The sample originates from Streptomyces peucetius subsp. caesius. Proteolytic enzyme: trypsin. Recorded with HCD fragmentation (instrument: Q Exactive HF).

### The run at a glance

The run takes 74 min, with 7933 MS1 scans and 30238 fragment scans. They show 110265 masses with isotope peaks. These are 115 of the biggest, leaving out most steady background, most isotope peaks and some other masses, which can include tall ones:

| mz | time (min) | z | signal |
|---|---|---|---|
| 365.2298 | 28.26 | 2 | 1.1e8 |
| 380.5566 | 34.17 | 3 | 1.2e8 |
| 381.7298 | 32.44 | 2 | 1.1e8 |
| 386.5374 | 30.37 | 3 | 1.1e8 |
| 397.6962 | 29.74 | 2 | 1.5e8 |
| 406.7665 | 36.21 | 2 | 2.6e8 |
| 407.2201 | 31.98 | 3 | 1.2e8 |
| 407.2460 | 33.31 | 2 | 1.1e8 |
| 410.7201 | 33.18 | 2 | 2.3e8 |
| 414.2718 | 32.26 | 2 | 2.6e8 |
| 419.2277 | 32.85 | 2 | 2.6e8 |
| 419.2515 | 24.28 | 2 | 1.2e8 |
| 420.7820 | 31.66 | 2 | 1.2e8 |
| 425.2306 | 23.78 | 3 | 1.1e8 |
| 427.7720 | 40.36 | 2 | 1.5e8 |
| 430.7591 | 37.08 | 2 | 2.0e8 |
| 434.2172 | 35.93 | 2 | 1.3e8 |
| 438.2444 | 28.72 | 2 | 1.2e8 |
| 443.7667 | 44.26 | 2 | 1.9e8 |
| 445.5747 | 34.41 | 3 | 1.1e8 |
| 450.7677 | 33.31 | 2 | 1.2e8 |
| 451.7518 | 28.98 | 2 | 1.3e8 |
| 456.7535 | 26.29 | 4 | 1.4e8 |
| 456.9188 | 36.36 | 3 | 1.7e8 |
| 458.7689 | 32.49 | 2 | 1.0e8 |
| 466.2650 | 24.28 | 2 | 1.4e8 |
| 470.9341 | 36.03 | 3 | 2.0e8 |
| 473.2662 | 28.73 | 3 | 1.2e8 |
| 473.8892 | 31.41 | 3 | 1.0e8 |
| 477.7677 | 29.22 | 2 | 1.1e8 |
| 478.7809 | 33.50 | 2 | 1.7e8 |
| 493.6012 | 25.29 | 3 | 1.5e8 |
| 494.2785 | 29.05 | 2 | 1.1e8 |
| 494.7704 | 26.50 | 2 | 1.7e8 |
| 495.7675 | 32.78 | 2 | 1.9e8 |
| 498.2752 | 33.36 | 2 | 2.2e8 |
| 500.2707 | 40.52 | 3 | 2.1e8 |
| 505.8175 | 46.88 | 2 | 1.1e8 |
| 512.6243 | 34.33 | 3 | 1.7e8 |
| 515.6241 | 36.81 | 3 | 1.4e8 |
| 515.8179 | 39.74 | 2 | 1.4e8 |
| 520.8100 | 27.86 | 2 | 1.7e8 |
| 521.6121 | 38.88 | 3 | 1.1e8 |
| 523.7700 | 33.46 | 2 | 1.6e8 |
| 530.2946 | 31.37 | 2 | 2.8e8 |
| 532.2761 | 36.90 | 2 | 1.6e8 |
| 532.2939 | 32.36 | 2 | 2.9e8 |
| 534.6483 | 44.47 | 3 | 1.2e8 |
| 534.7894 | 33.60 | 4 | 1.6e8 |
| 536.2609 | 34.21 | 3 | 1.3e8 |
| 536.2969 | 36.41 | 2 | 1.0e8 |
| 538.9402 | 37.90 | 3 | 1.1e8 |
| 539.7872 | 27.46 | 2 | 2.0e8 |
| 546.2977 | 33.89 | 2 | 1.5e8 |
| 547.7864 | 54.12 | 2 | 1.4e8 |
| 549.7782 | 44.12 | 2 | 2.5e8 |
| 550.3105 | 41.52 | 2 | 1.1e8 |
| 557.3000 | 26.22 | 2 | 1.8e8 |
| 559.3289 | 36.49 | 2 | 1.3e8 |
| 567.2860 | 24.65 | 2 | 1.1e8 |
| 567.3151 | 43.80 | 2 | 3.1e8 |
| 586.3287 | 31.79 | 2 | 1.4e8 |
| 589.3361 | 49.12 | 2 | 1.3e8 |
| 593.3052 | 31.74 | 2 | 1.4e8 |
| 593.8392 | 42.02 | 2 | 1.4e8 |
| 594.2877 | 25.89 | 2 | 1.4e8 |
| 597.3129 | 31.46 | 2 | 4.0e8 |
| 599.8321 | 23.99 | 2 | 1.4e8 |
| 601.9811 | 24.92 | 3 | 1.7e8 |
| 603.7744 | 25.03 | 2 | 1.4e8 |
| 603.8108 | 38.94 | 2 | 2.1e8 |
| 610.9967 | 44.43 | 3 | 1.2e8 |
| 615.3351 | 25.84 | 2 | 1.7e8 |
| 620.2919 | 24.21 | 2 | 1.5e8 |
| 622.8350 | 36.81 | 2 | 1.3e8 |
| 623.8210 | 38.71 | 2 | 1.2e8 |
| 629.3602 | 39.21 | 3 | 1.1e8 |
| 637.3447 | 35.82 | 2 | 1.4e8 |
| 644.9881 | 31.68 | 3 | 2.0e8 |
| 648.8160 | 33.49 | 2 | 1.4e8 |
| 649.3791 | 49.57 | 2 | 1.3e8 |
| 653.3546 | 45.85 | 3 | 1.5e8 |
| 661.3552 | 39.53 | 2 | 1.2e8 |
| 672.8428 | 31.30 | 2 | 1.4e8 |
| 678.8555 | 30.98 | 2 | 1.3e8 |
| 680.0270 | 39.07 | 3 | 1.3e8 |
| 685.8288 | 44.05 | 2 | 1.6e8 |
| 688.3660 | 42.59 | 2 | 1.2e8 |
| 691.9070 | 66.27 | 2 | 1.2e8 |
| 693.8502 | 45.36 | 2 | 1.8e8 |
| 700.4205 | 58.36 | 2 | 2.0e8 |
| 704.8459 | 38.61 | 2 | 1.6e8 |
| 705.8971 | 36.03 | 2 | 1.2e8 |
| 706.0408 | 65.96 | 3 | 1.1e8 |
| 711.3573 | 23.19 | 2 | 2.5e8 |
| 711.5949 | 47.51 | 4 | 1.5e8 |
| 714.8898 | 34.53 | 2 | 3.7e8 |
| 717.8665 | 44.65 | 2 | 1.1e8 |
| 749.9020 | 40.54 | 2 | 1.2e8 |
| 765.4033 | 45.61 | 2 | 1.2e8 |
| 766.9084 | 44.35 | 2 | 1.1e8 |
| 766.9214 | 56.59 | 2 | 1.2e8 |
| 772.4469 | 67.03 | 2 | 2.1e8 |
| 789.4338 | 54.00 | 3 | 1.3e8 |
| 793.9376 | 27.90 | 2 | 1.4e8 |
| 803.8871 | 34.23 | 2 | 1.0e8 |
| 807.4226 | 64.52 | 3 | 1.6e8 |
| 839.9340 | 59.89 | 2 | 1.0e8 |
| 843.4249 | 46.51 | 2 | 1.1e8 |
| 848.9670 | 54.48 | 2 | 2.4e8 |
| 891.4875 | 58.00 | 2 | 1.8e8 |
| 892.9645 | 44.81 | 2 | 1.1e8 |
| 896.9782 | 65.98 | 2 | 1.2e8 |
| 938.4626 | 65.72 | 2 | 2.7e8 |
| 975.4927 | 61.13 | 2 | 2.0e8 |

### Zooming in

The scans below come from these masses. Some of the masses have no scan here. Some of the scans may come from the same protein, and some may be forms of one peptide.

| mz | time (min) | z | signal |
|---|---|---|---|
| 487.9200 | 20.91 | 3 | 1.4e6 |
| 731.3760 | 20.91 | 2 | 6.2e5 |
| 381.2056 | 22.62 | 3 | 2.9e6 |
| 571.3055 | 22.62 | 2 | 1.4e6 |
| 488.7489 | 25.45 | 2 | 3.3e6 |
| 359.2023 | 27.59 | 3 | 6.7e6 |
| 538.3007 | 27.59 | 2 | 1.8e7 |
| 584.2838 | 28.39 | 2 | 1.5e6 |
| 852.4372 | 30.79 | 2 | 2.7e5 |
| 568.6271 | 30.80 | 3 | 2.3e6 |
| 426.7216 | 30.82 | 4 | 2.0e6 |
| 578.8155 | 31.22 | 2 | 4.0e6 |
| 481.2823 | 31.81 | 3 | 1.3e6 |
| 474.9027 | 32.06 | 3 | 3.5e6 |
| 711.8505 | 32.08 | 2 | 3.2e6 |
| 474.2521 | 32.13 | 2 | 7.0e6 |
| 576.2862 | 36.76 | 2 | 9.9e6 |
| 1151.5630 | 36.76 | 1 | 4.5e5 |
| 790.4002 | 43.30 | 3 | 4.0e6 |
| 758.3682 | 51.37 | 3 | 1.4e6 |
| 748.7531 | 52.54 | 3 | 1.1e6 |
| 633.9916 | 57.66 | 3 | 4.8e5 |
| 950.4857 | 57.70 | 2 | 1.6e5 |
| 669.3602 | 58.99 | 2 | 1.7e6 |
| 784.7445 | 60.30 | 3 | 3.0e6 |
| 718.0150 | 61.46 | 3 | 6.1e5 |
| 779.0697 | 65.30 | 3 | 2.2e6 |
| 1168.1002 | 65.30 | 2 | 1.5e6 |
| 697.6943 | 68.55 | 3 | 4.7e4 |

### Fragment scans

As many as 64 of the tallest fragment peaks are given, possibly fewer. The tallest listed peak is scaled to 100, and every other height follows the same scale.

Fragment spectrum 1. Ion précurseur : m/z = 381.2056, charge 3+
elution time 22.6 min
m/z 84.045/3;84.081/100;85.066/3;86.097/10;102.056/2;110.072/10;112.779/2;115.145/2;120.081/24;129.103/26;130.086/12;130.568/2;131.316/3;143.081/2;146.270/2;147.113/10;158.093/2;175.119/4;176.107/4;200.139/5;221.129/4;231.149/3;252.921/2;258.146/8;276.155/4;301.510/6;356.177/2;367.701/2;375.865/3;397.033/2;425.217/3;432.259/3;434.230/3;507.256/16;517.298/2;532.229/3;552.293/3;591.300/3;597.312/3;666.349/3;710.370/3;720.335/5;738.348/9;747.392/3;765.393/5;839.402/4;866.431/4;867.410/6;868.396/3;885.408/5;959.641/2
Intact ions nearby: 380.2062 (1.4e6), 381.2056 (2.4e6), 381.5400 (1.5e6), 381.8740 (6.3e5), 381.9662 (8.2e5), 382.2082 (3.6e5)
Interpretation: KFTFRGEEK (confidence 0.99)
Source protein: ATP-dependent Clp protease ATP-binding subunit (OGH68_20580, A0ABY6ICN5)
Peak annotations:
m/z 84.045: immonium E-H2O
m/z 84.081: immonium K-NH3
m/z 102.056: immonium E
m/z 120.081: immonium F
m/z 129.103: y1-H2O
m/z 130.086: y1-NH3
m/z 147.113: y1
m/z 258.146: y2-H2O
m/z 276.155: y2
m/z 425.217: b7-NH3^2
m/z 507.256: y8^2
m/z 552.293: int(FTFR)
m/z 765.393: y6
m/z 866.431: y7

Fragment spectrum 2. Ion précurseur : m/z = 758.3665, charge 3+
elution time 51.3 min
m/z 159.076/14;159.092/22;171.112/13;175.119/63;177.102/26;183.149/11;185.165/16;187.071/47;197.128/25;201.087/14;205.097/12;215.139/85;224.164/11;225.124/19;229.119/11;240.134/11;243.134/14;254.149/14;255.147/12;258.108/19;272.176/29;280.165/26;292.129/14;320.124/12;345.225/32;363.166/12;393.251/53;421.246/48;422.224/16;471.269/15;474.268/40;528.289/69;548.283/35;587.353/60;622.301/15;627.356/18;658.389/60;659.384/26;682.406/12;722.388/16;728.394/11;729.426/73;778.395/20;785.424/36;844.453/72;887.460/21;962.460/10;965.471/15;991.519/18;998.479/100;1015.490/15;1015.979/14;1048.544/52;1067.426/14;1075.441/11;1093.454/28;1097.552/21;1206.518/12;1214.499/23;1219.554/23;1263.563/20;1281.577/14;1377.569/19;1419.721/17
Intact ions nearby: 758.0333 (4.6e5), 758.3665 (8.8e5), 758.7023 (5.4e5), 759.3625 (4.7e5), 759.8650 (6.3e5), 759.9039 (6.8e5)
Interpretation: ELGEASEHGGSGLGFDAALEAVR picked at isotope +1 (confidence 0.99)
Peak annotations:
m/z 159.076: int(AS)
m/z 171.112: int(LG)
m/z 175.119: y1
m/z 177.102: int(GF-CO)
m/z 187.071: int(GE)
m/z 201.087: int(EA)
m/z 205.097: int(GF)
m/z 215.139: a2
m/z 225.124: b2-H2O
m/z 243.134: b2
m/z 258.108: int(GEA)
m/z 320.124: int(GFD)
m/z 345.225: y3
m/z 474.268: y4
m/z 587.353: y5
m/z 658.389: y6
m/z 729.426: y7
m/z 844.453: y8
m/z 991.519: y9
m/z 1015.490: y21^2
m/z 1048.544: y10
m/z 1093.454: b12-H2O
m/z 1263.563: b14-H2O
m/z 1281.577: b14
m/z 1419.721: y15

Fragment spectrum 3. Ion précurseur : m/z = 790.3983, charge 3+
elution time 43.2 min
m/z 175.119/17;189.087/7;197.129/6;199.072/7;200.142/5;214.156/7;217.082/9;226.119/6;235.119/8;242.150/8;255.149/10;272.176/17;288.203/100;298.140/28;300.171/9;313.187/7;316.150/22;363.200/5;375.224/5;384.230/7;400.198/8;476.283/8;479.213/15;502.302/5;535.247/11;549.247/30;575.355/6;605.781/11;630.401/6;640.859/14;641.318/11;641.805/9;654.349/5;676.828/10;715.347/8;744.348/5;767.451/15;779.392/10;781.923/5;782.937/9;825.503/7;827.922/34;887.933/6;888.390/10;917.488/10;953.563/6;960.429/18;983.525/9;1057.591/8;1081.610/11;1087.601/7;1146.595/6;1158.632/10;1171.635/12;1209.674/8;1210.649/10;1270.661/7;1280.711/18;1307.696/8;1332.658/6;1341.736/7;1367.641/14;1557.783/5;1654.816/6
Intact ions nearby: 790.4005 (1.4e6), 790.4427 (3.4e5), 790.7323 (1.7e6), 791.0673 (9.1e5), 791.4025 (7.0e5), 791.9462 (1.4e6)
Interpretation: DTVYVHPPQWYTDHKVDLR (confidence 0.99)
Peak annotations:
m/z 175.119: y1
m/z 189.087: a2
m/z 199.072: b2-H2O
m/z 217.082: b2
m/z 226.119: int(PQ)
m/z 235.119: int(HP)
m/z 288.203: y2
m/z 298.140: b3-H2O
m/z 316.150: b3
m/z 375.224: y6-H2O^2
m/z 384.230: y6^2
m/z 400.198: int(YVH)
m/z 479.213: b4
m/z 502.302: y4
m/z 630.401: y5
m/z 715.347: b6
m/z 744.348: b12^2
m/z 767.451: y6
m/z 779.392: y12^2
m/z 827.922: y13^2
m/z 887.933: y14-NH3^2
m/z 983.525: y8
m/z 1146.595: y9
m/z 1332.658: y10
m/z 1557.783: y12
m/z 1654.816: y13

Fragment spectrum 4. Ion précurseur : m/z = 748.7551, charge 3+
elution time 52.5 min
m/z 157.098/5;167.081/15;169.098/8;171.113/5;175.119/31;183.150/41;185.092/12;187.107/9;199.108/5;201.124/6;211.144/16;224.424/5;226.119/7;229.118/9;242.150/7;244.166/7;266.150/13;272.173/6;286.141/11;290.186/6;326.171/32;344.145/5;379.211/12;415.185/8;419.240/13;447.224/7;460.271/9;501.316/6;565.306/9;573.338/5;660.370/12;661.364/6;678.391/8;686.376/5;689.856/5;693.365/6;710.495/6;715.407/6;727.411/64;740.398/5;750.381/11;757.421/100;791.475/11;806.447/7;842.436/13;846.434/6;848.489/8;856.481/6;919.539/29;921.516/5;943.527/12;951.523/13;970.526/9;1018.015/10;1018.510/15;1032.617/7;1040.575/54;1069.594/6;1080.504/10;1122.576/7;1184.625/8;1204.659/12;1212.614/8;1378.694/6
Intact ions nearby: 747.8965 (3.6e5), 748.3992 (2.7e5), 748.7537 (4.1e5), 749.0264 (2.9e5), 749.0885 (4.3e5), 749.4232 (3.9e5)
Interpretation: KHDAILLGAIGDPSVPSGVLER (confidence 0.99)
Peak annotations:
m/z 157.098: int(GV)
m/z 167.081: int(PS-H2O)
m/z 169.098: int(SV-H2O)
m/z 171.113: int(LG)
m/z 175.119: y1
m/z 185.092: int(PS)
m/z 187.107: int(SV)
m/z 242.150: int(LGA)
m/z 286.141: int(IGD)
m/z 379.211: y7^2
m/z 460.271: b9^2
m/z 565.306: b5
m/z 573.338: y5
m/z 660.370: y6
m/z 661.364: b6-NH3
m/z 678.391: b6
m/z 686.376: b14-NH3^2
m/z 689.856: y14-H2O^2
m/z 740.398: y7-NH3
m/z 757.421: y7
m/z 791.475: b7
m/z 848.489: b8
m/z 856.481: y8
m/z 919.539: b9
m/z 943.527: y9
m/z 1032.617: b10
m/z 1040.575: y10
m/z 1204.659: b12
m/z 1212.614: y12

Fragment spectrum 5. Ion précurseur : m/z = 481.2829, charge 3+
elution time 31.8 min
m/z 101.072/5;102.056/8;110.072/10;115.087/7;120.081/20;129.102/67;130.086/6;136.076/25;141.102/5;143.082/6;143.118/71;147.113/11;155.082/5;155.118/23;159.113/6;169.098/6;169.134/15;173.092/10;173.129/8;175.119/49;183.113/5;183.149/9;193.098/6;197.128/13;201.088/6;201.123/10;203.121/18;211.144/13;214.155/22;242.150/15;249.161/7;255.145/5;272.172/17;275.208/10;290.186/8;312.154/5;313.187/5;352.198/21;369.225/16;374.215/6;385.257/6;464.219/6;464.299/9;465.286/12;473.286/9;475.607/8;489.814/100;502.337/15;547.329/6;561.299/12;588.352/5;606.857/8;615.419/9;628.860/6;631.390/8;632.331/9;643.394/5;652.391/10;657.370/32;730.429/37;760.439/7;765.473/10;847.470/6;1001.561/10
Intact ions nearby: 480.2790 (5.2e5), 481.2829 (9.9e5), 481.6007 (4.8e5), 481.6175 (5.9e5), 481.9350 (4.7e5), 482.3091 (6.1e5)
Interpretation: KGYDPVLGARPLR (confidence 0.98)
Source protein: ATP-dependent Clp protease ATP-binding subunit (OGH68_20580, A0ABY6ICN5)
Peak annotations:
m/z 136.076: immonium Y
m/z 169.098: b2-NH3
m/z 175.119: y1
m/z 242.150: int(LGA)
m/z 312.154: int(DPV)
m/z 385.257: y3
m/z 464.219: b4
m/z 475.607: precursor-NH3^3
m/z 489.814: y9^2
m/z 547.329: y10^2
m/z 628.860: y11^2
m/z 652.391: y6-NH3
m/z 657.370: y12^2
m/z 765.473: y7-NH3

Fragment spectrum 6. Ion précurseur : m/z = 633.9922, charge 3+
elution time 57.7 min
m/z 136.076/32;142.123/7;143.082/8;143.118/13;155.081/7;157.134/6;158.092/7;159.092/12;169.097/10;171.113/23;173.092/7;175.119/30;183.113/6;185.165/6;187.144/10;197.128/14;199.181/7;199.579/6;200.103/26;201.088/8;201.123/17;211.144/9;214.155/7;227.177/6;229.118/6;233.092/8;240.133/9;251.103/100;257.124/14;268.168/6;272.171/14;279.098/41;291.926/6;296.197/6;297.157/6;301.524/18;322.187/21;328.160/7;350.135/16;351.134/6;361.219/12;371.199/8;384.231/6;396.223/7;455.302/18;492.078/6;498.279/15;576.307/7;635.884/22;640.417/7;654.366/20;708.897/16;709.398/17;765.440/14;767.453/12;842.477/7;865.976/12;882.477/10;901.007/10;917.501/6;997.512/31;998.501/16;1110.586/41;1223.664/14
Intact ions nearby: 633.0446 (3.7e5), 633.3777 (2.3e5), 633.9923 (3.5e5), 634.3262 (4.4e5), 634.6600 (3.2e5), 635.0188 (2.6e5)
Interpretation: DYAAGAQILDDLGVHSVR (confidence 0.99)
Peak annotations:
m/z 136.076: immonium Y
m/z 143.082: int(AA)
m/z 143.118: int(LG-CO)
m/z 158.092: y1-NH3
m/z 171.113: int(LG)
m/z 175.119: y1
m/z 199.181: int(IL-CO)
m/z 200.103: int(AQ)
m/z 201.123: int(LD-CO)
m/z 227.177: int(IL)
m/z 229.118: int(LD)
m/z 251.103: a2
m/z 257.124: int(GAQ)
m/z 279.098: b2
m/z 328.160: int(AGAQ)
m/z 350.135: b3
m/z 361.219: y3
m/z 384.231: y7^2
m/z 498.279: y4
m/z 654.366: y6
m/z 767.453: y7
m/z 882.477: y8
m/z 997.512: y9
m/z 1110.586: y10
m/z 1223.664: y11

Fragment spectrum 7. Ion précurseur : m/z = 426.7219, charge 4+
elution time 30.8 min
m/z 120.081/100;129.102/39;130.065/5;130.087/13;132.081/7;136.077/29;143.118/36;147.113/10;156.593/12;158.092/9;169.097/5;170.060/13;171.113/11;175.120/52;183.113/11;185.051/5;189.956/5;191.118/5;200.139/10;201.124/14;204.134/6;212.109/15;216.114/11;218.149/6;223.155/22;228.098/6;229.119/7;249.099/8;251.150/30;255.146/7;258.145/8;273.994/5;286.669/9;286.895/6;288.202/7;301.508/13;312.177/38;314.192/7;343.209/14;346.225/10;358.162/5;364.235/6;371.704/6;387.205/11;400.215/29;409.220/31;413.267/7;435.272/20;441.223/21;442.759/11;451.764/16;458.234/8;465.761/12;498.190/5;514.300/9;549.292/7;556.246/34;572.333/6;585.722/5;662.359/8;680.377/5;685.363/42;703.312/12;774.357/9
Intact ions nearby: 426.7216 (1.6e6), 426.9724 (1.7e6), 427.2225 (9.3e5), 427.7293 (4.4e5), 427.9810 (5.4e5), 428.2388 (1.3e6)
Interpretation: HLLAHTSGLAFDEHR (confidence 0.99)
Source protein: Beta-lactamase family protein (OGH68_10790, A0ABY6I4M3)
Peak annotations:
m/z 120.081: immonium F
m/z 143.118: int(GL-CO)
m/z 156.593: y2^2
m/z 158.092: y1-NH3
m/z 171.113: int(GL)
m/z 175.120: y1
m/z 212.109: y3-H2O^2
m/z 223.155: a2
m/z 251.150: b2
m/z 258.145: int(SGL)
m/z 286.669: b5^2
m/z 312.177: y2
m/z 346.225: b3-H2O
m/z 364.235: b3
m/z 371.704: b7-H2O^2
m/z 400.215: b8-H2O^2
m/z 409.220: b8^2
m/z 435.272: b4
m/z 441.223: y3
m/z 465.761: b9^2
m/z 556.246: y4
m/z 572.333: b5
m/z 703.312: y5
m/z 774.357: y6

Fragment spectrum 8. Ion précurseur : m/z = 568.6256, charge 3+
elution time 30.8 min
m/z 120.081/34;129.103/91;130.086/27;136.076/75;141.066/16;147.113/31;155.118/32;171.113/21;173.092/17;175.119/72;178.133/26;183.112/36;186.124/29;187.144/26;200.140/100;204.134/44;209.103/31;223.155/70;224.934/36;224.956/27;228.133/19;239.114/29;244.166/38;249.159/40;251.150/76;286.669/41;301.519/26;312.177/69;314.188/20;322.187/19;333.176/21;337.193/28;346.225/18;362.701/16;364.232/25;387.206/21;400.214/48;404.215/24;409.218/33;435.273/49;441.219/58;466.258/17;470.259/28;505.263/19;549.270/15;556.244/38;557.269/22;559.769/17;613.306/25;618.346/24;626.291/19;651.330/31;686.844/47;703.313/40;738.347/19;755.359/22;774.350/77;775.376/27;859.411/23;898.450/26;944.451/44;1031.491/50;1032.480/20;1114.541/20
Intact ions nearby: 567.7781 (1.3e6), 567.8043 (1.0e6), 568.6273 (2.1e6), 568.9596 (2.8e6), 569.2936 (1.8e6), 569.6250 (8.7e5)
The same neutral mass as scan 7, in a different charge state and at about the same time. The peaks in common include that scan's b5^2, b8^2, y1, y2, y3, y4, y5 and y6.
Interpretation: HLLAHTSGLAFDEHR (confidence 0.99)
Source protein: Beta-lactamase family protein (OGH68_10790, A0ABY6I4M3)
Peak annotations:
m/z 120.081: immonium F
m/z 171.113: int(GL)
m/z 175.119: y1
m/z 209.103: int(AH)
m/z 223.155: a2
m/z 239.114: int(HT)
m/z 251.150: b2
m/z 286.669: b5^2
m/z 312.177: y2
m/z 322.187: int(LAH)
m/z 337.193: b6^2
m/z 346.225: b3-H2O
m/z 364.232: b3
m/z 400.214: b8-H2O^2
m/z 409.218: b8^2
m/z 435.273: b4
m/z 441.219: y3
m/z 556.244: y4
m/z 626.291: y11-H2O^2
m/z 703.313: y5
m/z 774.350: y6
m/z 944.451: y8
m/z 1031.491: y9
m/z 1114.541: y10-H2O

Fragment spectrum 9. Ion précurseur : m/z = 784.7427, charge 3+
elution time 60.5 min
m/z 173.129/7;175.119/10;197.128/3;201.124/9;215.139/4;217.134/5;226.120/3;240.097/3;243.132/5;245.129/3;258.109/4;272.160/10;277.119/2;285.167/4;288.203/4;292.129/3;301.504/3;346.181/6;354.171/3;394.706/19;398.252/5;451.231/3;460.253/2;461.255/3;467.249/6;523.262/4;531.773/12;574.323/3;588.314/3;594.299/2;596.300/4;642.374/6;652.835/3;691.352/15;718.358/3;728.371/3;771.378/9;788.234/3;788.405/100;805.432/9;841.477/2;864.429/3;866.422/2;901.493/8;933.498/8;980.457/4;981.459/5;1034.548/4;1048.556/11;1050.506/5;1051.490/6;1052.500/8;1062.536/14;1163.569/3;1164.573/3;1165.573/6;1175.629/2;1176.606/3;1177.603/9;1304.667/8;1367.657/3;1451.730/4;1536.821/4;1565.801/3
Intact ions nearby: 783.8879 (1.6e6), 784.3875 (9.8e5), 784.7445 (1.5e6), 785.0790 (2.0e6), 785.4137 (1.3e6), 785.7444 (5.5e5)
Interpretation: QRLPFYQEIEFLPPQQYR (confidence 0.99)
Peak annotations:
m/z 175.119: y1
m/z 215.139: int(EI-CO)
m/z 217.134: int(PF-CO)
m/z 226.120: int(PQ)
m/z 240.097: int(QE-H2O)
m/z 243.132: int(EI)
m/z 245.129: int(PF)
m/z 258.109: int(QE)
m/z 277.119: int(EF)
m/z 285.167: b2
m/z 292.129: int(YQ)
m/z 346.181: y5^2
m/z 394.706: y6^2
m/z 398.252: b3
m/z 451.231: int(PPQQ)
m/z 467.249: b7^2
m/z 523.262: b8-NH3^2
m/z 531.773: b8^2
m/z 588.314: b9^2
m/z 594.299: y4
m/z 642.374: b5
m/z 652.835: b10^2
m/z 691.352: y5
m/z 771.378: y6-NH3
m/z 788.405: y6
m/z 805.432: b6
m/z 901.493: y7
m/z 933.498: b7
m/z 1034.548: a8
m/z 1048.556: y8
m/z 1062.536: b8
m/z 1175.629: b9
m/z 1176.606: precursor^2
m/z 1177.603: y9
m/z 1304.667: b10
m/z 1451.730: b11

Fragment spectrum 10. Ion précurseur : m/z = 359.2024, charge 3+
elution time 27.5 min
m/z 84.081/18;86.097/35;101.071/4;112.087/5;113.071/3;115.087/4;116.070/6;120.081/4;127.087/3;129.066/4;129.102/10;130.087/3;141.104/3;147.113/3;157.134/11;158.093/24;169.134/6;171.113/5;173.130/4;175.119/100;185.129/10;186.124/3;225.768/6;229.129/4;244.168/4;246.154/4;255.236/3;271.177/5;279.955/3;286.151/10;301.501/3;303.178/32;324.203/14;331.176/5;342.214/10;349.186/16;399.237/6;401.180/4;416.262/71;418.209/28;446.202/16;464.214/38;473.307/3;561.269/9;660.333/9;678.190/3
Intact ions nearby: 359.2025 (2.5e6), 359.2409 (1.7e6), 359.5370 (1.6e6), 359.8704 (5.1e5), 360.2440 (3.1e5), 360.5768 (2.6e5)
Interpretation: KGYDPVLGAR (confidence 0.99)
Source protein: ATP-dependent Clp protease ATP-binding subunit (OGH68_20580, A0ABY6ICN5)
Peak annotations:
m/z 84.081: immonium K-NH3
m/z 86.097: immonium L/I
m/z 101.071: int(GA-CO)
m/z 112.087: immonium R-NH3
m/z 129.066: int(GA)
m/z 158.093: y1-NH3
m/z 171.113: int(LG)
m/z 175.119: y1
m/z 186.124: b2
m/z 229.129: y2-NH3
m/z 246.154: y2
m/z 286.151: y3-NH3
m/z 303.178: y3
m/z 331.176: b3-H2O
m/z 349.186: b3
m/z 399.237: y4-NH3
m/z 416.262: y4
m/z 446.202: b4-H2O
m/z 464.214: b4
m/z 561.269: b5
m/z 660.333: b6

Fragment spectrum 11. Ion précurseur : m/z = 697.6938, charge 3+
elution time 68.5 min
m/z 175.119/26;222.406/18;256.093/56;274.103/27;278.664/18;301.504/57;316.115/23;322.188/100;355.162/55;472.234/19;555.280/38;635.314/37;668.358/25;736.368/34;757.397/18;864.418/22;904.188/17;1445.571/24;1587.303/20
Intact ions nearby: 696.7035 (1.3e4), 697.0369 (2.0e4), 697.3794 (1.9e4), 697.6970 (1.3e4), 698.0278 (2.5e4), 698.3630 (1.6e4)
Interpretation: [+57.0215]-DTVVTLAEDLLQTPTDFR (confidence 0.40)
Peak annotations:
m/z 175.119: y1
m/z 256.093: b2-H2O
m/z 274.103: b2
m/z 316.115: int(AED)
m/z 322.188: y2
m/z 355.162: b3-H2O
m/z 472.234: b4
m/z 555.280: b5-H2O
m/z 635.314: y5
m/z 668.358: b6-H2O
m/z 736.368: y6
m/z 757.397: b7
m/z 864.418: y7

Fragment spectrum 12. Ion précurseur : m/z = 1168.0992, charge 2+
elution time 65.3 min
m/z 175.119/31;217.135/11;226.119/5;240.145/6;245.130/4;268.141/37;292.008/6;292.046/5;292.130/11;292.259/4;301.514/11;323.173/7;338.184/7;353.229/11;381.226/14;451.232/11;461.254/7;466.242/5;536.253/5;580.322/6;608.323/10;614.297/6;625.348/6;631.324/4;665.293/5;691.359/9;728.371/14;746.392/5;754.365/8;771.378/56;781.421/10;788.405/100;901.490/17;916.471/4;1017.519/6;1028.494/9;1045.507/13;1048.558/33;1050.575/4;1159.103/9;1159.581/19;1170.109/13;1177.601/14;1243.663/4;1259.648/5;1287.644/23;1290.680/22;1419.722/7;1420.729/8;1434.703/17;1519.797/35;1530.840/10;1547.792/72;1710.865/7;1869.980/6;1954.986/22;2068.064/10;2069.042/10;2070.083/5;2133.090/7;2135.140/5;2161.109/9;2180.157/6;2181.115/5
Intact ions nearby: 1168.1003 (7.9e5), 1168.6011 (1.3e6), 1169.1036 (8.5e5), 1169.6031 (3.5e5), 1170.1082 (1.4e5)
Against scan 9, this peptide measures about 17.02 Da lighter. Shared peaks include scan 9's y1, y5, y7, y8 and y9. Moved by the same mass: that scan's b2 to 268.141, b3 to 381.226, b5 to 625.348, b6 to 788.405, b7 to 916.471.
Interpretation: [-17.0265]-QRLPFYQEIEFLPPQQYR (confidence 0.99)
Peak annotations:
m/z 175.119: y1
m/z 217.135: int(PF-CO)
m/z 226.119: int(PQ)
m/z 240.145: a2
m/z 245.130: int(PF)
m/z 268.141: b2
m/z 292.130: int(YQ)
m/z 323.173: int(PPQ)
m/z 338.184: y2
m/z 353.229: a3
m/z 381.226: b3
m/z 451.232: int(PPQQ)
m/z 461.254: b4-NH3
m/z 466.242: y3
m/z 536.253: int(PFYQ)
m/z 608.323: b5-NH3
m/z 614.297: int(PPQQY)
m/z 625.348: b5
m/z 665.293: int(PFYQE)
m/z 691.359: y5
m/z 771.378: b6-NH3
m/z 788.405: b6
m/z 901.490: y7
m/z 916.471: b7
m/z 1017.519: a8
m/z 1028.494: b8-NH3
m/z 1045.507: b8
m/z 1048.558: y8
m/z 1159.103: precursor-H2O^2
m/z 1159.581: precursor-NH3^2
m/z 1177.601: y9
m/z 1259.648: a10
m/z 1287.644: b10
m/z 1290.680: y10
m/z 1419.722: y11
m/z 1420.729: y11 13C
m/z 1434.703: b11
m/z 1519.797: a12
m/z 1547.792: b12
m/z 1710.865: y13
m/z 1869.980: b15
m/z 1954.986: y15
m/z 2068.064: y16
m/z 2133.090: a17
m/z 2161.109: b17

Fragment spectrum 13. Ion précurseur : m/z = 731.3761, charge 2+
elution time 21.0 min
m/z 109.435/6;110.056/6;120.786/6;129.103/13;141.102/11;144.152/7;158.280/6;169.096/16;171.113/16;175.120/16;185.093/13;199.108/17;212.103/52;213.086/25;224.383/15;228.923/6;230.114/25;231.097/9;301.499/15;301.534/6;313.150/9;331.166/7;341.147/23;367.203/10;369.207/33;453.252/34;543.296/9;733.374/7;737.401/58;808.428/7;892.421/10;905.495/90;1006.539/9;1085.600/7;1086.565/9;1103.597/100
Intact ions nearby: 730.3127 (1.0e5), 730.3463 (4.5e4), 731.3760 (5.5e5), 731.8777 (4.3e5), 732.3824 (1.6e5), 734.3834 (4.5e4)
Interpretation: GATEPTPAPATHGVR (confidence 0.99)
Peak annotations:
m/z 141.102: int(PA-CO)
m/z 169.096: int(PA)
m/z 171.113: int(PT-CO)
m/z 175.120: y1
m/z 199.108: int(PT)
m/z 212.103: b3-H2O
m/z 213.086: int(TE-H2O)
m/z 230.114: b3
m/z 231.097: int(TE)
m/z 341.147: b4-H2O
m/z 369.207: y7^2
m/z 453.252: y9^2
m/z 543.296: y11-H2O^2
m/z 737.401: y7
m/z 905.495: y9
m/z 1006.539: y10
m/z 1086.565: y11-NH3
m/z 1103.597: y11

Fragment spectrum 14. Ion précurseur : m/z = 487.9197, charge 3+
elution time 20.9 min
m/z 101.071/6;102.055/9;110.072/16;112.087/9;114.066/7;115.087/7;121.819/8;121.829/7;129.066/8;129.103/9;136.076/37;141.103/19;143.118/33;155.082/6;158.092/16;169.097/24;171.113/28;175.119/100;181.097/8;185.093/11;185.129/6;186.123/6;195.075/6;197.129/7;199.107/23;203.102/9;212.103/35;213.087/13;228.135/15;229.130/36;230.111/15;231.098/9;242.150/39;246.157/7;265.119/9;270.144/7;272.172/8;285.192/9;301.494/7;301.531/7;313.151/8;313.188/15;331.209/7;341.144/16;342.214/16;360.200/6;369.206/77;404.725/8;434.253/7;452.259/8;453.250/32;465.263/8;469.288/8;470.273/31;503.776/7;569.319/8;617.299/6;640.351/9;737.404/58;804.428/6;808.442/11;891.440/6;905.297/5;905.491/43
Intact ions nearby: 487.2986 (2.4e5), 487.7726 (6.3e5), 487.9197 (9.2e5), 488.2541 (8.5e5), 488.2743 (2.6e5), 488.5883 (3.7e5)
Same neutral mass as scan 13, in a different charge state and at about the same time. Recurring here: scan 13's b3, y1, y7, y7^2, y9 and y9^2.
Interpretation: GATEPTPAPATHGVR (confidence 0.99)
Peak annotations:
m/z 101.071: a2
m/z 102.055: immonium E
m/z 110.072: immonium H
m/z 112.087: immonium R-NH3
m/z 129.066: b2
m/z 141.103: int(PA-CO)
m/z 158.092: y1-NH3
m/z 169.097: int(PA)
m/z 171.113: int(PT-CO)
m/z 175.119: y1
m/z 181.097: int(PT-H2O)
m/z 199.107: int(PT)
m/z 203.102: int(TE-CO)
m/z 212.103: b3-H2O
m/z 213.087: int(TE-H2O)
m/z 230.111: b3
m/z 231.098: int(TE)
m/z 270.144: int(TPA)
m/z 331.209: y3
m/z 341.144: b4-H2O
m/z 360.200: y7-H2O^2
m/z 369.206: y7^2
m/z 404.725: y8^2
m/z 453.250: y9^2
m/z 503.776: y10^2
m/z 569.319: y5
m/z 640.351: y6
m/z 737.404: y7
m/z 808.442: y8
m/z 905.491: y9

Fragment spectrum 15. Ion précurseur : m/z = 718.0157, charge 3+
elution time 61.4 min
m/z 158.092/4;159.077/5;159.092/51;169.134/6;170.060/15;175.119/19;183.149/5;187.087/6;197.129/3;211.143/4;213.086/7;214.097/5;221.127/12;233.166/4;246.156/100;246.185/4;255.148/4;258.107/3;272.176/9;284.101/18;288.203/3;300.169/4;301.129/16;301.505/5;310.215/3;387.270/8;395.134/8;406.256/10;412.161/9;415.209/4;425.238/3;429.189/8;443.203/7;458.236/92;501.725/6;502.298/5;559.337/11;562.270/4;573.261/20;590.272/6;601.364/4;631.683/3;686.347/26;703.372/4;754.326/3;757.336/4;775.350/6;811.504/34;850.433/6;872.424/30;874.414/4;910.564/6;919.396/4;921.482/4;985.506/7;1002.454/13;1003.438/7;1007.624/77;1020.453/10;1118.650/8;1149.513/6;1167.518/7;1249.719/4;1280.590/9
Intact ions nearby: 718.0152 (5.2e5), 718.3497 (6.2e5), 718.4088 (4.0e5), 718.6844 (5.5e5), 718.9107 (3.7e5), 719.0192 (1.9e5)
Interpretation: TFGHFGQSGTFLWIDPDAR (confidence 0.99)
Source protein: Beta-lactamase family protein (OGH68_10790, A0ABY6I4M3)
Peak annotations:
m/z 158.092: y1-NH3
m/z 159.077: int(GT)
m/z 159.092: immonium W
m/z 175.119: y1
m/z 213.086: int(DP)
m/z 221.127: a2
m/z 246.156: y2
m/z 272.176: int(LW-CO)
m/z 300.169: int(LW)
m/z 415.209: a4
m/z 443.203: b4
m/z 458.236: y4
m/z 501.725: b10-H2O^2
m/z 573.261: y5
m/z 590.272: b5
m/z 686.347: y6
m/z 757.336: b7-H2O
m/z 775.350: b7
m/z 872.424: y7
m/z 919.396: b9
m/z 985.506: y8
m/z 1002.454: b10-H2O
m/z 1003.438: b10-NH3
m/z 1020.453: b10
m/z 1149.513: b11-H2O
m/z 1167.518: b11
m/z 1280.590: b12
Further peaks fit a co-eluting peptide: WNQPVPLVDVLR (2+, m/z 718.41): y2 288.203, b2 301.129, y3 387.270, b3 429.189, y4 502.298, y5 601.364, y7 811.504, y8 910.564, y9 1007.624, y11 1249.719

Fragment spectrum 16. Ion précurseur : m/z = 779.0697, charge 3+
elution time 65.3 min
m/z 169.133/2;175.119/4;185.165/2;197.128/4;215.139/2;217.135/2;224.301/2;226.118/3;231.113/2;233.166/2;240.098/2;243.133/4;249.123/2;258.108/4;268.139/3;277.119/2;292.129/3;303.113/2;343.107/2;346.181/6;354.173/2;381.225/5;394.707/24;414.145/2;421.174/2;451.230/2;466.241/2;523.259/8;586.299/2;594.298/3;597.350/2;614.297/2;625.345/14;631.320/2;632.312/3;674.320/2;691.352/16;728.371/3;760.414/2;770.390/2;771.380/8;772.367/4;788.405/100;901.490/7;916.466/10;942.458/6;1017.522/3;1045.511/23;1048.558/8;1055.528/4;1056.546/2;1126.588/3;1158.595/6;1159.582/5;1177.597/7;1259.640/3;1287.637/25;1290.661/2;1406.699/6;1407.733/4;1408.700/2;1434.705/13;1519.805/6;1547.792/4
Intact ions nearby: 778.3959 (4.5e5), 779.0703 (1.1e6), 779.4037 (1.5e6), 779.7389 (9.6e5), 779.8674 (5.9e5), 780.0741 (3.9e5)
The same neutral mass as scan 12, in a different charge state and at about the same time. Shared peaks include that scan's b11, b12, y1, y3, y5, y7, y8 and y9.
Interpretation: [-17.0265]-QRLPFYQEIEFLPPQQYR (confidence 0.99)
Peak annotations:
m/z 175.119: y1
m/z 215.139: int(EI-CO)
m/z 226.118: int(PQ)
m/z 240.098: int(QE-H2O)
m/z 243.133: int(EI)
m/z 249.123: int(EF-CO)
m/z 258.108: int(QE)
m/z 268.139: b2
m/z 277.119: int(EF)
m/z 292.129: int(YQ)
m/z 346.181: y5^2
m/z 381.225: b3
m/z 394.707: b6^2
m/z 421.174: int(YQE)
m/z 451.230: int(PPQQ)
m/z 466.241: y3
m/z 523.259: b8^2
m/z 594.298: y4
m/z 597.350: a5
m/z 614.297: int(PPQQY)
m/z 625.345: b5
m/z 674.320: y5-NH3
m/z 691.352: y5
m/z 760.414: a6
m/z 771.380: b6-NH3
m/z 788.405: b6
m/z 901.490: y7
m/z 916.466: b7
m/z 1017.522: a8
m/z 1045.511: b8
m/z 1048.558: y8
m/z 1158.595: b9
m/z 1159.582: y9-H2O
m/z 1177.597: y9
m/z 1259.640: a10
m/z 1287.637: b10
m/z 1434.705: b11
m/z 1547.792: b12

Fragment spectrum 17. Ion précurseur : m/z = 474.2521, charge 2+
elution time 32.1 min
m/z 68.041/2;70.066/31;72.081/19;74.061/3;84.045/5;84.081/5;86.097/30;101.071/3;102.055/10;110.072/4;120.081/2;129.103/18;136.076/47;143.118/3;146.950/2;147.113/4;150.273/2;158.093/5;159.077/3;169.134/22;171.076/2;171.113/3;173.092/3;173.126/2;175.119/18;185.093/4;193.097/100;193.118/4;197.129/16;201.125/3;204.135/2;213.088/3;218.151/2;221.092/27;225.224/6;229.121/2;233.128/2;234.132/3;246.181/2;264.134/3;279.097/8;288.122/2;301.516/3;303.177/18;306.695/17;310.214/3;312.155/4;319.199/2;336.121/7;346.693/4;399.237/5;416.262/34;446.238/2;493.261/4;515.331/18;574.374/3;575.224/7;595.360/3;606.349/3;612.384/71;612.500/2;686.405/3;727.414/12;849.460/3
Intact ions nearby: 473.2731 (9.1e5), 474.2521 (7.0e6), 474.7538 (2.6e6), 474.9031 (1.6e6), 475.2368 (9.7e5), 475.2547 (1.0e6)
Compared with scan 10, this peptide measures about 128.10 Da lighter. Shared peaks include scan 10's y1, y3 and y4. Shifted by that mass: scan 10's b3 to 221.092 (b2 here), b4 to 336.121 (b3 here).
Interpretation: GYDPVLGAR (confidence 0.99)
Source protein: ATP-dependent Clp protease ATP-binding subunit (OGH68_20580, A0ABY6ICN5)
Peak annotations:
m/z 70.066: immonium P
m/z 72.081: immonium V
m/z 86.097: immonium L/I
m/z 136.076: immonium Y
m/z 143.118: int(LG-CO)
m/z 158.093: y1-NH3
m/z 169.134: int(PV-CO)
m/z 171.113: int(LG)
m/z 175.119: y1
m/z 185.093: int(DP-CO)
m/z 193.097: a2
m/z 197.129: int(PV)
m/z 213.088: int(DP)
m/z 221.092: b2
m/z 279.097: int(YD)
m/z 303.177: y3
m/z 306.695: y6^2
m/z 310.214: int(PVL)
m/z 312.155: int(DPV)
m/z 336.121: b3
m/z 399.237: y4-NH3
m/z 416.262: y4
m/z 515.331: y5
m/z 595.360: y6-NH3
m/z 612.384: y6
m/z 727.414: y7

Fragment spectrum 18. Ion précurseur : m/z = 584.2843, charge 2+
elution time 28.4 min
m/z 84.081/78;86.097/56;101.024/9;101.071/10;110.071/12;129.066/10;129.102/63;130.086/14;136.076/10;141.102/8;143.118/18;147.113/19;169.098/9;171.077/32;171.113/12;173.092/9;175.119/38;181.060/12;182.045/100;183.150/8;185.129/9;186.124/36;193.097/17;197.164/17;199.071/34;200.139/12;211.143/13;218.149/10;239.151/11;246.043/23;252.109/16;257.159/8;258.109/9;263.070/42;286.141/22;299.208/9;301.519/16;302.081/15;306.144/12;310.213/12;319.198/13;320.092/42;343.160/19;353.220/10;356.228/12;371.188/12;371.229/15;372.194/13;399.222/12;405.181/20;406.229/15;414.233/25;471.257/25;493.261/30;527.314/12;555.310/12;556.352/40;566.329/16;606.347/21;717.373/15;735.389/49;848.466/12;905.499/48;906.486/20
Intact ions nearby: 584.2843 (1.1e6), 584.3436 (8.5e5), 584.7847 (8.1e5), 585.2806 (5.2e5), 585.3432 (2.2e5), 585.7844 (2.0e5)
Interpretation: DM[+15.9949]GIELSSTAK (confidence 0.99)
Source protein: ATP-dependent Clp protease ATP-binding subunit (OGH68_20580, A0ABY6ICN5)
Peak annotations:
m/z 84.081: immonium K-NH3
m/z 86.097: immonium L/I
m/z 129.102: y1-H2O
m/z 130.086: y1-NH3
m/z 147.113: y1
m/z 199.071: b2-CH4SO
m/z 200.139: y2-H2O
m/z 218.149: y2
m/z 263.070: b2
m/z 302.081: b3-H2O
m/z 319.198: y3
m/z 320.092: b3
m/z 406.229: y4
m/z 493.261: y5
m/z 606.347: y6
m/z 717.373: y7-H2O
m/z 735.389: y7
m/z 848.466: y8
m/z 905.499: y9

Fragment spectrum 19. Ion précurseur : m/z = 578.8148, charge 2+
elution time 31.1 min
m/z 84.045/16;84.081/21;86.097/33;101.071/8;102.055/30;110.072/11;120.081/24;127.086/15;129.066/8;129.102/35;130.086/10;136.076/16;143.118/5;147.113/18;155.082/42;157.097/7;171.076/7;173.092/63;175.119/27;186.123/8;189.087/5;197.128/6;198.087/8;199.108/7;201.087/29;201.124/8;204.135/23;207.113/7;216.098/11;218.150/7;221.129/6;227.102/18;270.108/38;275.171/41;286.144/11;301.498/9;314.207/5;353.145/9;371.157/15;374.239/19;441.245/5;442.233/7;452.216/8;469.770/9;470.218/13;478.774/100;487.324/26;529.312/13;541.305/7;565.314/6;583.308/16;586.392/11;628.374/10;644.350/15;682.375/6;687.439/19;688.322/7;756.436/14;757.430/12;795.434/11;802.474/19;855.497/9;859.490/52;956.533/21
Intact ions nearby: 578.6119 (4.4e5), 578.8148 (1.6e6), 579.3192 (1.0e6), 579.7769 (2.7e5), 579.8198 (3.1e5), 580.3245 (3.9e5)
Interpretation: AEPGDTVLVAGK (confidence 0.99)
Peak annotations:
m/z 84.045: immonium E-H2O
m/z 84.081: immonium K-NH3
m/z 86.097: immonium L/I
m/z 101.071: int(AG-CO)
m/z 102.055: immonium E
m/z 127.086: int(PG-CO)
m/z 129.066: int(AG)
m/z 129.102: y1-H2O
m/z 130.086: y1-NH3
m/z 147.113: y1
m/z 155.082: int(PG)
m/z 173.092: a2
m/z 186.123: y2-H2O
m/z 199.108: int(EP-CO)
m/z 201.087: b2
m/z 201.124: int(TV)
m/z 204.135: y2
m/z 227.102: int(EP)
m/z 270.108: int(PGD)
m/z 275.171: y3
m/z 314.207: int(TVL)
m/z 371.157: int(PGDT)
m/z 374.239: y4
m/z 469.770: y10-H2O^2
m/z 478.774: y10^2
m/z 487.324: y5
m/z 583.308: int(PGDTVL)
m/z 586.392: y6
m/z 687.439: y7
m/z 802.474: y8
m/z 859.490: y9
m/z 956.533: y10

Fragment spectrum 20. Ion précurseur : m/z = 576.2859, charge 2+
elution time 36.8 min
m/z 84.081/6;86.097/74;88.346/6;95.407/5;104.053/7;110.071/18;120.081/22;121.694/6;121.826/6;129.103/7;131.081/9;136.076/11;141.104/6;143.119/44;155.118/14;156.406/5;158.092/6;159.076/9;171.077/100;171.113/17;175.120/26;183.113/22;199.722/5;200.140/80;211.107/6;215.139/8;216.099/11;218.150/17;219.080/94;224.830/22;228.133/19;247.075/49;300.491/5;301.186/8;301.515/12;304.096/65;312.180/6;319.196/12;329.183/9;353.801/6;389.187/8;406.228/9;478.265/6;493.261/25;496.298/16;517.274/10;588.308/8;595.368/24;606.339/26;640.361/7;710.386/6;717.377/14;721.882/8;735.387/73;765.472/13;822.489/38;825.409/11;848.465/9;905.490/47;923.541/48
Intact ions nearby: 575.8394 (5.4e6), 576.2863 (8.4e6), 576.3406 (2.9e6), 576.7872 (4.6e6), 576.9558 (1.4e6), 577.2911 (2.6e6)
Compared with scan 18, this peptide measures about 16.00 Da lighter. Shared peaks include scan 18's y2, y3, y4, y5, y6, y7, y8 and y9. Shifted by that mass: that scan's b2 to 247.075, b3 to 304.096.
Interpretation: DMGIELSSTAK (confidence 0.99)
Source protein: ATP-dependent Clp protease ATP-binding subunit (OGH68_20580, A0ABY6ICN5)
Peak annotations:
m/z 84.081: immonium K-NH3
m/z 86.097: immonium L/I
m/z 104.053: immonium M
m/z 129.103: y1-H2O
m/z 143.119: int(GI-CO)
m/z 171.113: int(GI)
m/z 200.140: y2-H2O
m/z 218.150: y2
m/z 219.080: a2
m/z 247.075: b2
m/z 301.186: y3-H2O
m/z 304.096: b3
m/z 319.196: y3
m/z 406.228: y4
m/z 493.261: y5
m/z 606.339: y6
m/z 717.377: y7-H2O
m/z 735.387: y7
m/z 848.465: y8
m/z 905.490: y9

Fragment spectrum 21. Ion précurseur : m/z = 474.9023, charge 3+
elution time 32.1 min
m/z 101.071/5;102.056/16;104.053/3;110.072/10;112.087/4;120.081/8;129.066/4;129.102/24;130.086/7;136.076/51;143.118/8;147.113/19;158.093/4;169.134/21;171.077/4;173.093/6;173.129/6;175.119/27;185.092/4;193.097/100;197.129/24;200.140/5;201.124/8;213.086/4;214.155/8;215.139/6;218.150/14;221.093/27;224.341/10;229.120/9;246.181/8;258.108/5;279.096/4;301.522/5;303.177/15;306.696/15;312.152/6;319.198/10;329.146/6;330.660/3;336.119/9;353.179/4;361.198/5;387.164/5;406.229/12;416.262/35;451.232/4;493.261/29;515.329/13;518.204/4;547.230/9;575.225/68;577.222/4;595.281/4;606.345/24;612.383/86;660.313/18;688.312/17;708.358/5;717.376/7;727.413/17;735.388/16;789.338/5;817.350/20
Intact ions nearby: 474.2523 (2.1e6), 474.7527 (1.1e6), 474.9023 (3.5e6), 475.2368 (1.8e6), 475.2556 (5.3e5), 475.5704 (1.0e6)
Relative to scan 20, this peptide measures about 271.13 Da heavier. Shared peaks include scan 20's y2, y3, y4, y5, y6 and y7. Shifted by that mass: scan 20's b2 to 518.204 (b4 here), b3 to 575.225 (b5 here).
Interpretation: DRDMGIELSSTAK (confidence 0.99)
Source protein: ATP-dependent Clp protease ATP-binding subunit (OGH68_20580, A0ABY6ICN5)
Peak annotations:
m/z 102.056: immonium E
m/z 104.053: immonium M
m/z 112.087: immonium R-NH3
m/z 129.102: y1-H2O
m/z 130.086: y1-NH3
m/z 147.113: y1
m/z 200.140: y2-H2O
m/z 201.124: y2-NH3
m/z 218.150: y2
m/z 319.198: y3
m/z 387.164: b3
m/z 406.229: y4
m/z 493.261: y5
m/z 518.204: b4
m/z 547.230: a5
m/z 575.225: b5
m/z 606.345: y6
m/z 660.313: a6
m/z 688.312: b6
m/z 717.376: y7-H2O
m/z 735.388: y7
m/z 817.350: b7

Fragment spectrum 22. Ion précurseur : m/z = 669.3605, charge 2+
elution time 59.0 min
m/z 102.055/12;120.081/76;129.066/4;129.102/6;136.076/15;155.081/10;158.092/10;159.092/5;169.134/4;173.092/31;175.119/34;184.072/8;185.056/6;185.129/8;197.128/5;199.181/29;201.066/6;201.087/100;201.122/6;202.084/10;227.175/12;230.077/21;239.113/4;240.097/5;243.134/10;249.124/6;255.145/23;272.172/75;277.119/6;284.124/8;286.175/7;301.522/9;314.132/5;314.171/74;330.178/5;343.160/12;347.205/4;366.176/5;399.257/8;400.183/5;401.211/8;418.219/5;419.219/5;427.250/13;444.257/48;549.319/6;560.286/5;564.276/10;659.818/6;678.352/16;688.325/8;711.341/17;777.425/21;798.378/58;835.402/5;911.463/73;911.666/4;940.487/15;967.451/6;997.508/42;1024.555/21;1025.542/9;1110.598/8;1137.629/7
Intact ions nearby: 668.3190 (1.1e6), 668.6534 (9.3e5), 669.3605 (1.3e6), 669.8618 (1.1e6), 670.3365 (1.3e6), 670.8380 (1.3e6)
Interpretation: AELILSFYEPR (confidence 0.99)
Peak annotations:
m/z 102.055: immonium E
m/z 120.081: immonium F
m/z 136.076: immonium Y
m/z 158.092: y1-NH3
m/z 173.092: a2
m/z 175.119: y1
m/z 199.181: int(LI-CO)
m/z 201.087: b2
m/z 201.122: int(LS)
m/z 227.175: int(LI)
m/z 243.134: int(EL)
m/z 255.145: y2-NH3
m/z 272.172: y2
m/z 286.175: a3
m/z 314.171: b3
m/z 401.211: y3
m/z 564.276: y4
m/z 711.341: y5
m/z 798.378: y6
m/z 911.463: y7
m/z 1024.555: y8
m/z 1137.629: y9
Further peaks fit a co-eluting peptide: NDLGYVENFLR (2+, m/z 670.34): b2 230.077, b3 343.160, b4 400.183, y5 678.352, y6 777.425, y7 940.487, y8 997.508, y9 1110.598

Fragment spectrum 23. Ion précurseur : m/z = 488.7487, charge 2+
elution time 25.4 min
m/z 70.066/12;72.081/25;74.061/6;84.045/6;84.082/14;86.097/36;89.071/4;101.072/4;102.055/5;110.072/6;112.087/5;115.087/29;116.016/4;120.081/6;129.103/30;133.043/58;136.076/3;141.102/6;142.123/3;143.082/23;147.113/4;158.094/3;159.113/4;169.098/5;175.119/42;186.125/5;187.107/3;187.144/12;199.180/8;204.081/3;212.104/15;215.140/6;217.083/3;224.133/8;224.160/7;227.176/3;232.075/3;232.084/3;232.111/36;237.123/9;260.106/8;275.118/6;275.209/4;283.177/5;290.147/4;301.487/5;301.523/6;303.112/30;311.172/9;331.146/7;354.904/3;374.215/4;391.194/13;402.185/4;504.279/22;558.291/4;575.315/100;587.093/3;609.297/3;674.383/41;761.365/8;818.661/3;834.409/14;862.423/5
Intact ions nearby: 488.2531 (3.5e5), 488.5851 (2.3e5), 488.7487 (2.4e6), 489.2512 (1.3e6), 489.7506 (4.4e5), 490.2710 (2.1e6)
Interpretation: AAC[+57.0215]VALTDR (confidence 0.99)
Source protein: Beta-lactamase family protein (OGH68_10790, A0ABY6I4M3)
Peak annotations:
m/z 72.081: immonium V
m/z 74.061: immonium T
m/z 86.097: immonium L/I
m/z 112.087: immonium R-NH3
m/z 115.087: a2
m/z 133.043: immonium C(cam)
m/z 143.082: b2
m/z 158.094: y1-NH3
m/z 175.119: y1
m/z 187.144: int(LT-CO)
m/z 204.081: int(AC[+57.0215]-CO)
m/z 215.140: int(LT)
m/z 217.083: int(TD)
m/z 232.075: int(AC[+57.0215])
m/z 232.111: int(C[+57.0215]V-CO)
m/z 260.106: int(C[+57.0215]V)
m/z 275.118: a3
m/z 290.147: y2
m/z 303.112: b3
m/z 331.146: int(AC[+57.0215]V)
m/z 391.194: y3
m/z 402.185: b4
m/z 504.279: y4
m/z 558.291: y5-NH3
m/z 575.315: y5
m/z 674.383: y6
m/z 834.409: y7

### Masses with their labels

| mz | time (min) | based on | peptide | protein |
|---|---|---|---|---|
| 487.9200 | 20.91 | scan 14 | GATEPTPAPATHGVR | - |
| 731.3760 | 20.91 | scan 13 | GATEPTPAPATHGVR | - |
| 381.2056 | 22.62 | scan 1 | KFTFRGEEK | ATP-dependent Clp protease ATP-binding subunit (A0ABY6ICN5) |
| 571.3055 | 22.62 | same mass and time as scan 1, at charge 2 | KFTFRGEEK | ATP-dependent Clp protease ATP-binding subunit (A0ABY6ICN5) |
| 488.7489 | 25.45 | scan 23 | AAC[+57.0215]VALTDR | Beta-lactamase family protein (A0ABY6I4M3) |
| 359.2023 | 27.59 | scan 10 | KGYDPVLGAR | ATP-dependent Clp protease ATP-binding subunit (A0ABY6ICN5) |
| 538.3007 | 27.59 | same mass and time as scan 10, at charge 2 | KGYDPVLGAR | ATP-dependent Clp protease ATP-binding subunit (A0ABY6ICN5) |
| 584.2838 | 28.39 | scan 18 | DM[+15.9949]GIELSSTAK | ATP-dependent Clp protease ATP-binding subunit (A0ABY6ICN5) |
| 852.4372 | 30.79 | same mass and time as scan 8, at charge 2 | HLLAHTSGLAFDEHR | Beta-lactamase family protein (A0ABY6I4M3) |
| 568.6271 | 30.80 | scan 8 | HLLAHTSGLAFDEHR | Beta-lactamase family protein (A0ABY6I4M3) |
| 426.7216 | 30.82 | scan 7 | HLLAHTSGLAFDEHR | Beta-lactamase family protein (A0ABY6I4M3) |
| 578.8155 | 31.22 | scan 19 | AEPGDTVLVAGK | - |
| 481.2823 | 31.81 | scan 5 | KGYDPVLGARPLR | ATP-dependent Clp protease ATP-binding subunit (A0ABY6ICN5) |
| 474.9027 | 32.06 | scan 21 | DRDMGIELSSTAK | ATP-dependent Clp protease ATP-binding subunit (A0ABY6ICN5) |
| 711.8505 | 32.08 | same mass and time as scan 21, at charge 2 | DRDMGIELSSTAK | ATP-dependent Clp protease ATP-binding subunit (A0ABY6ICN5) |
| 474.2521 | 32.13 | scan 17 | GYDPVLGAR | ATP-dependent Clp protease ATP-binding subunit (A0ABY6ICN5) |
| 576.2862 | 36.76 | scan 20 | DMGIELSSTAK | ATP-dependent Clp protease ATP-binding subunit (A0ABY6ICN5) |
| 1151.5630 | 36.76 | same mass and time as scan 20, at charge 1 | DMGIELSSTAK | ATP-dependent Clp protease ATP-binding subunit (A0ABY6ICN5) |
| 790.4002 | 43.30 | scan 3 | DTVYVHPPQWYTDHKVDLR | - |
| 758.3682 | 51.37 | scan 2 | ELGEASEHGGSGLGFDAALEAVR picked at isotope +1 | - |
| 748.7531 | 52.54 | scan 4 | KHDAILLGAIGDPSVPSGVLER | - |
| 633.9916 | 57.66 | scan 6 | DYAAGAQILDDLGVHSVR | - |
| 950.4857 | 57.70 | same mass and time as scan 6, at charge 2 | DYAAGAQILDDLGVHSVR | - |
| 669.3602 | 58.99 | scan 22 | AELILSFYEPR | - |
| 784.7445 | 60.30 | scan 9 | QRLPFYQEIEFLPPQQYR | - |
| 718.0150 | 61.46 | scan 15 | TFGHFGQSGTFLWIDPDAR | Beta-lactamase family protein (A0ABY6I4M3) |
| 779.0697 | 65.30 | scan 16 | [-17.0265]-QRLPFYQEIEFLPPQQYR | - |
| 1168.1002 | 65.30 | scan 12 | [-17.0265]-QRLPFYQEIEFLPPQQYR | - |
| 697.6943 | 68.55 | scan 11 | [+57.0215]-DTVVTLAEDLLQTPTDFR (only a guess) | - |

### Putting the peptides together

- Scans 1, 5, 10, 17, 18, 20 and 21: 6 peptides of ATP-dependent Clp protease ATP-binding subunit (OGH68_20580, A0ABY6ICN5). These scans cover residues 741-753, 759-771 and 809-817 of its 841 residues.
- Scans 7, 8, 15 and 23: 3 peptides of Beta-lactamase family protein (OGH68_10790, A0ABY6I4M3). These scans cover residues 75-89 and 221-248 of its 271 residues.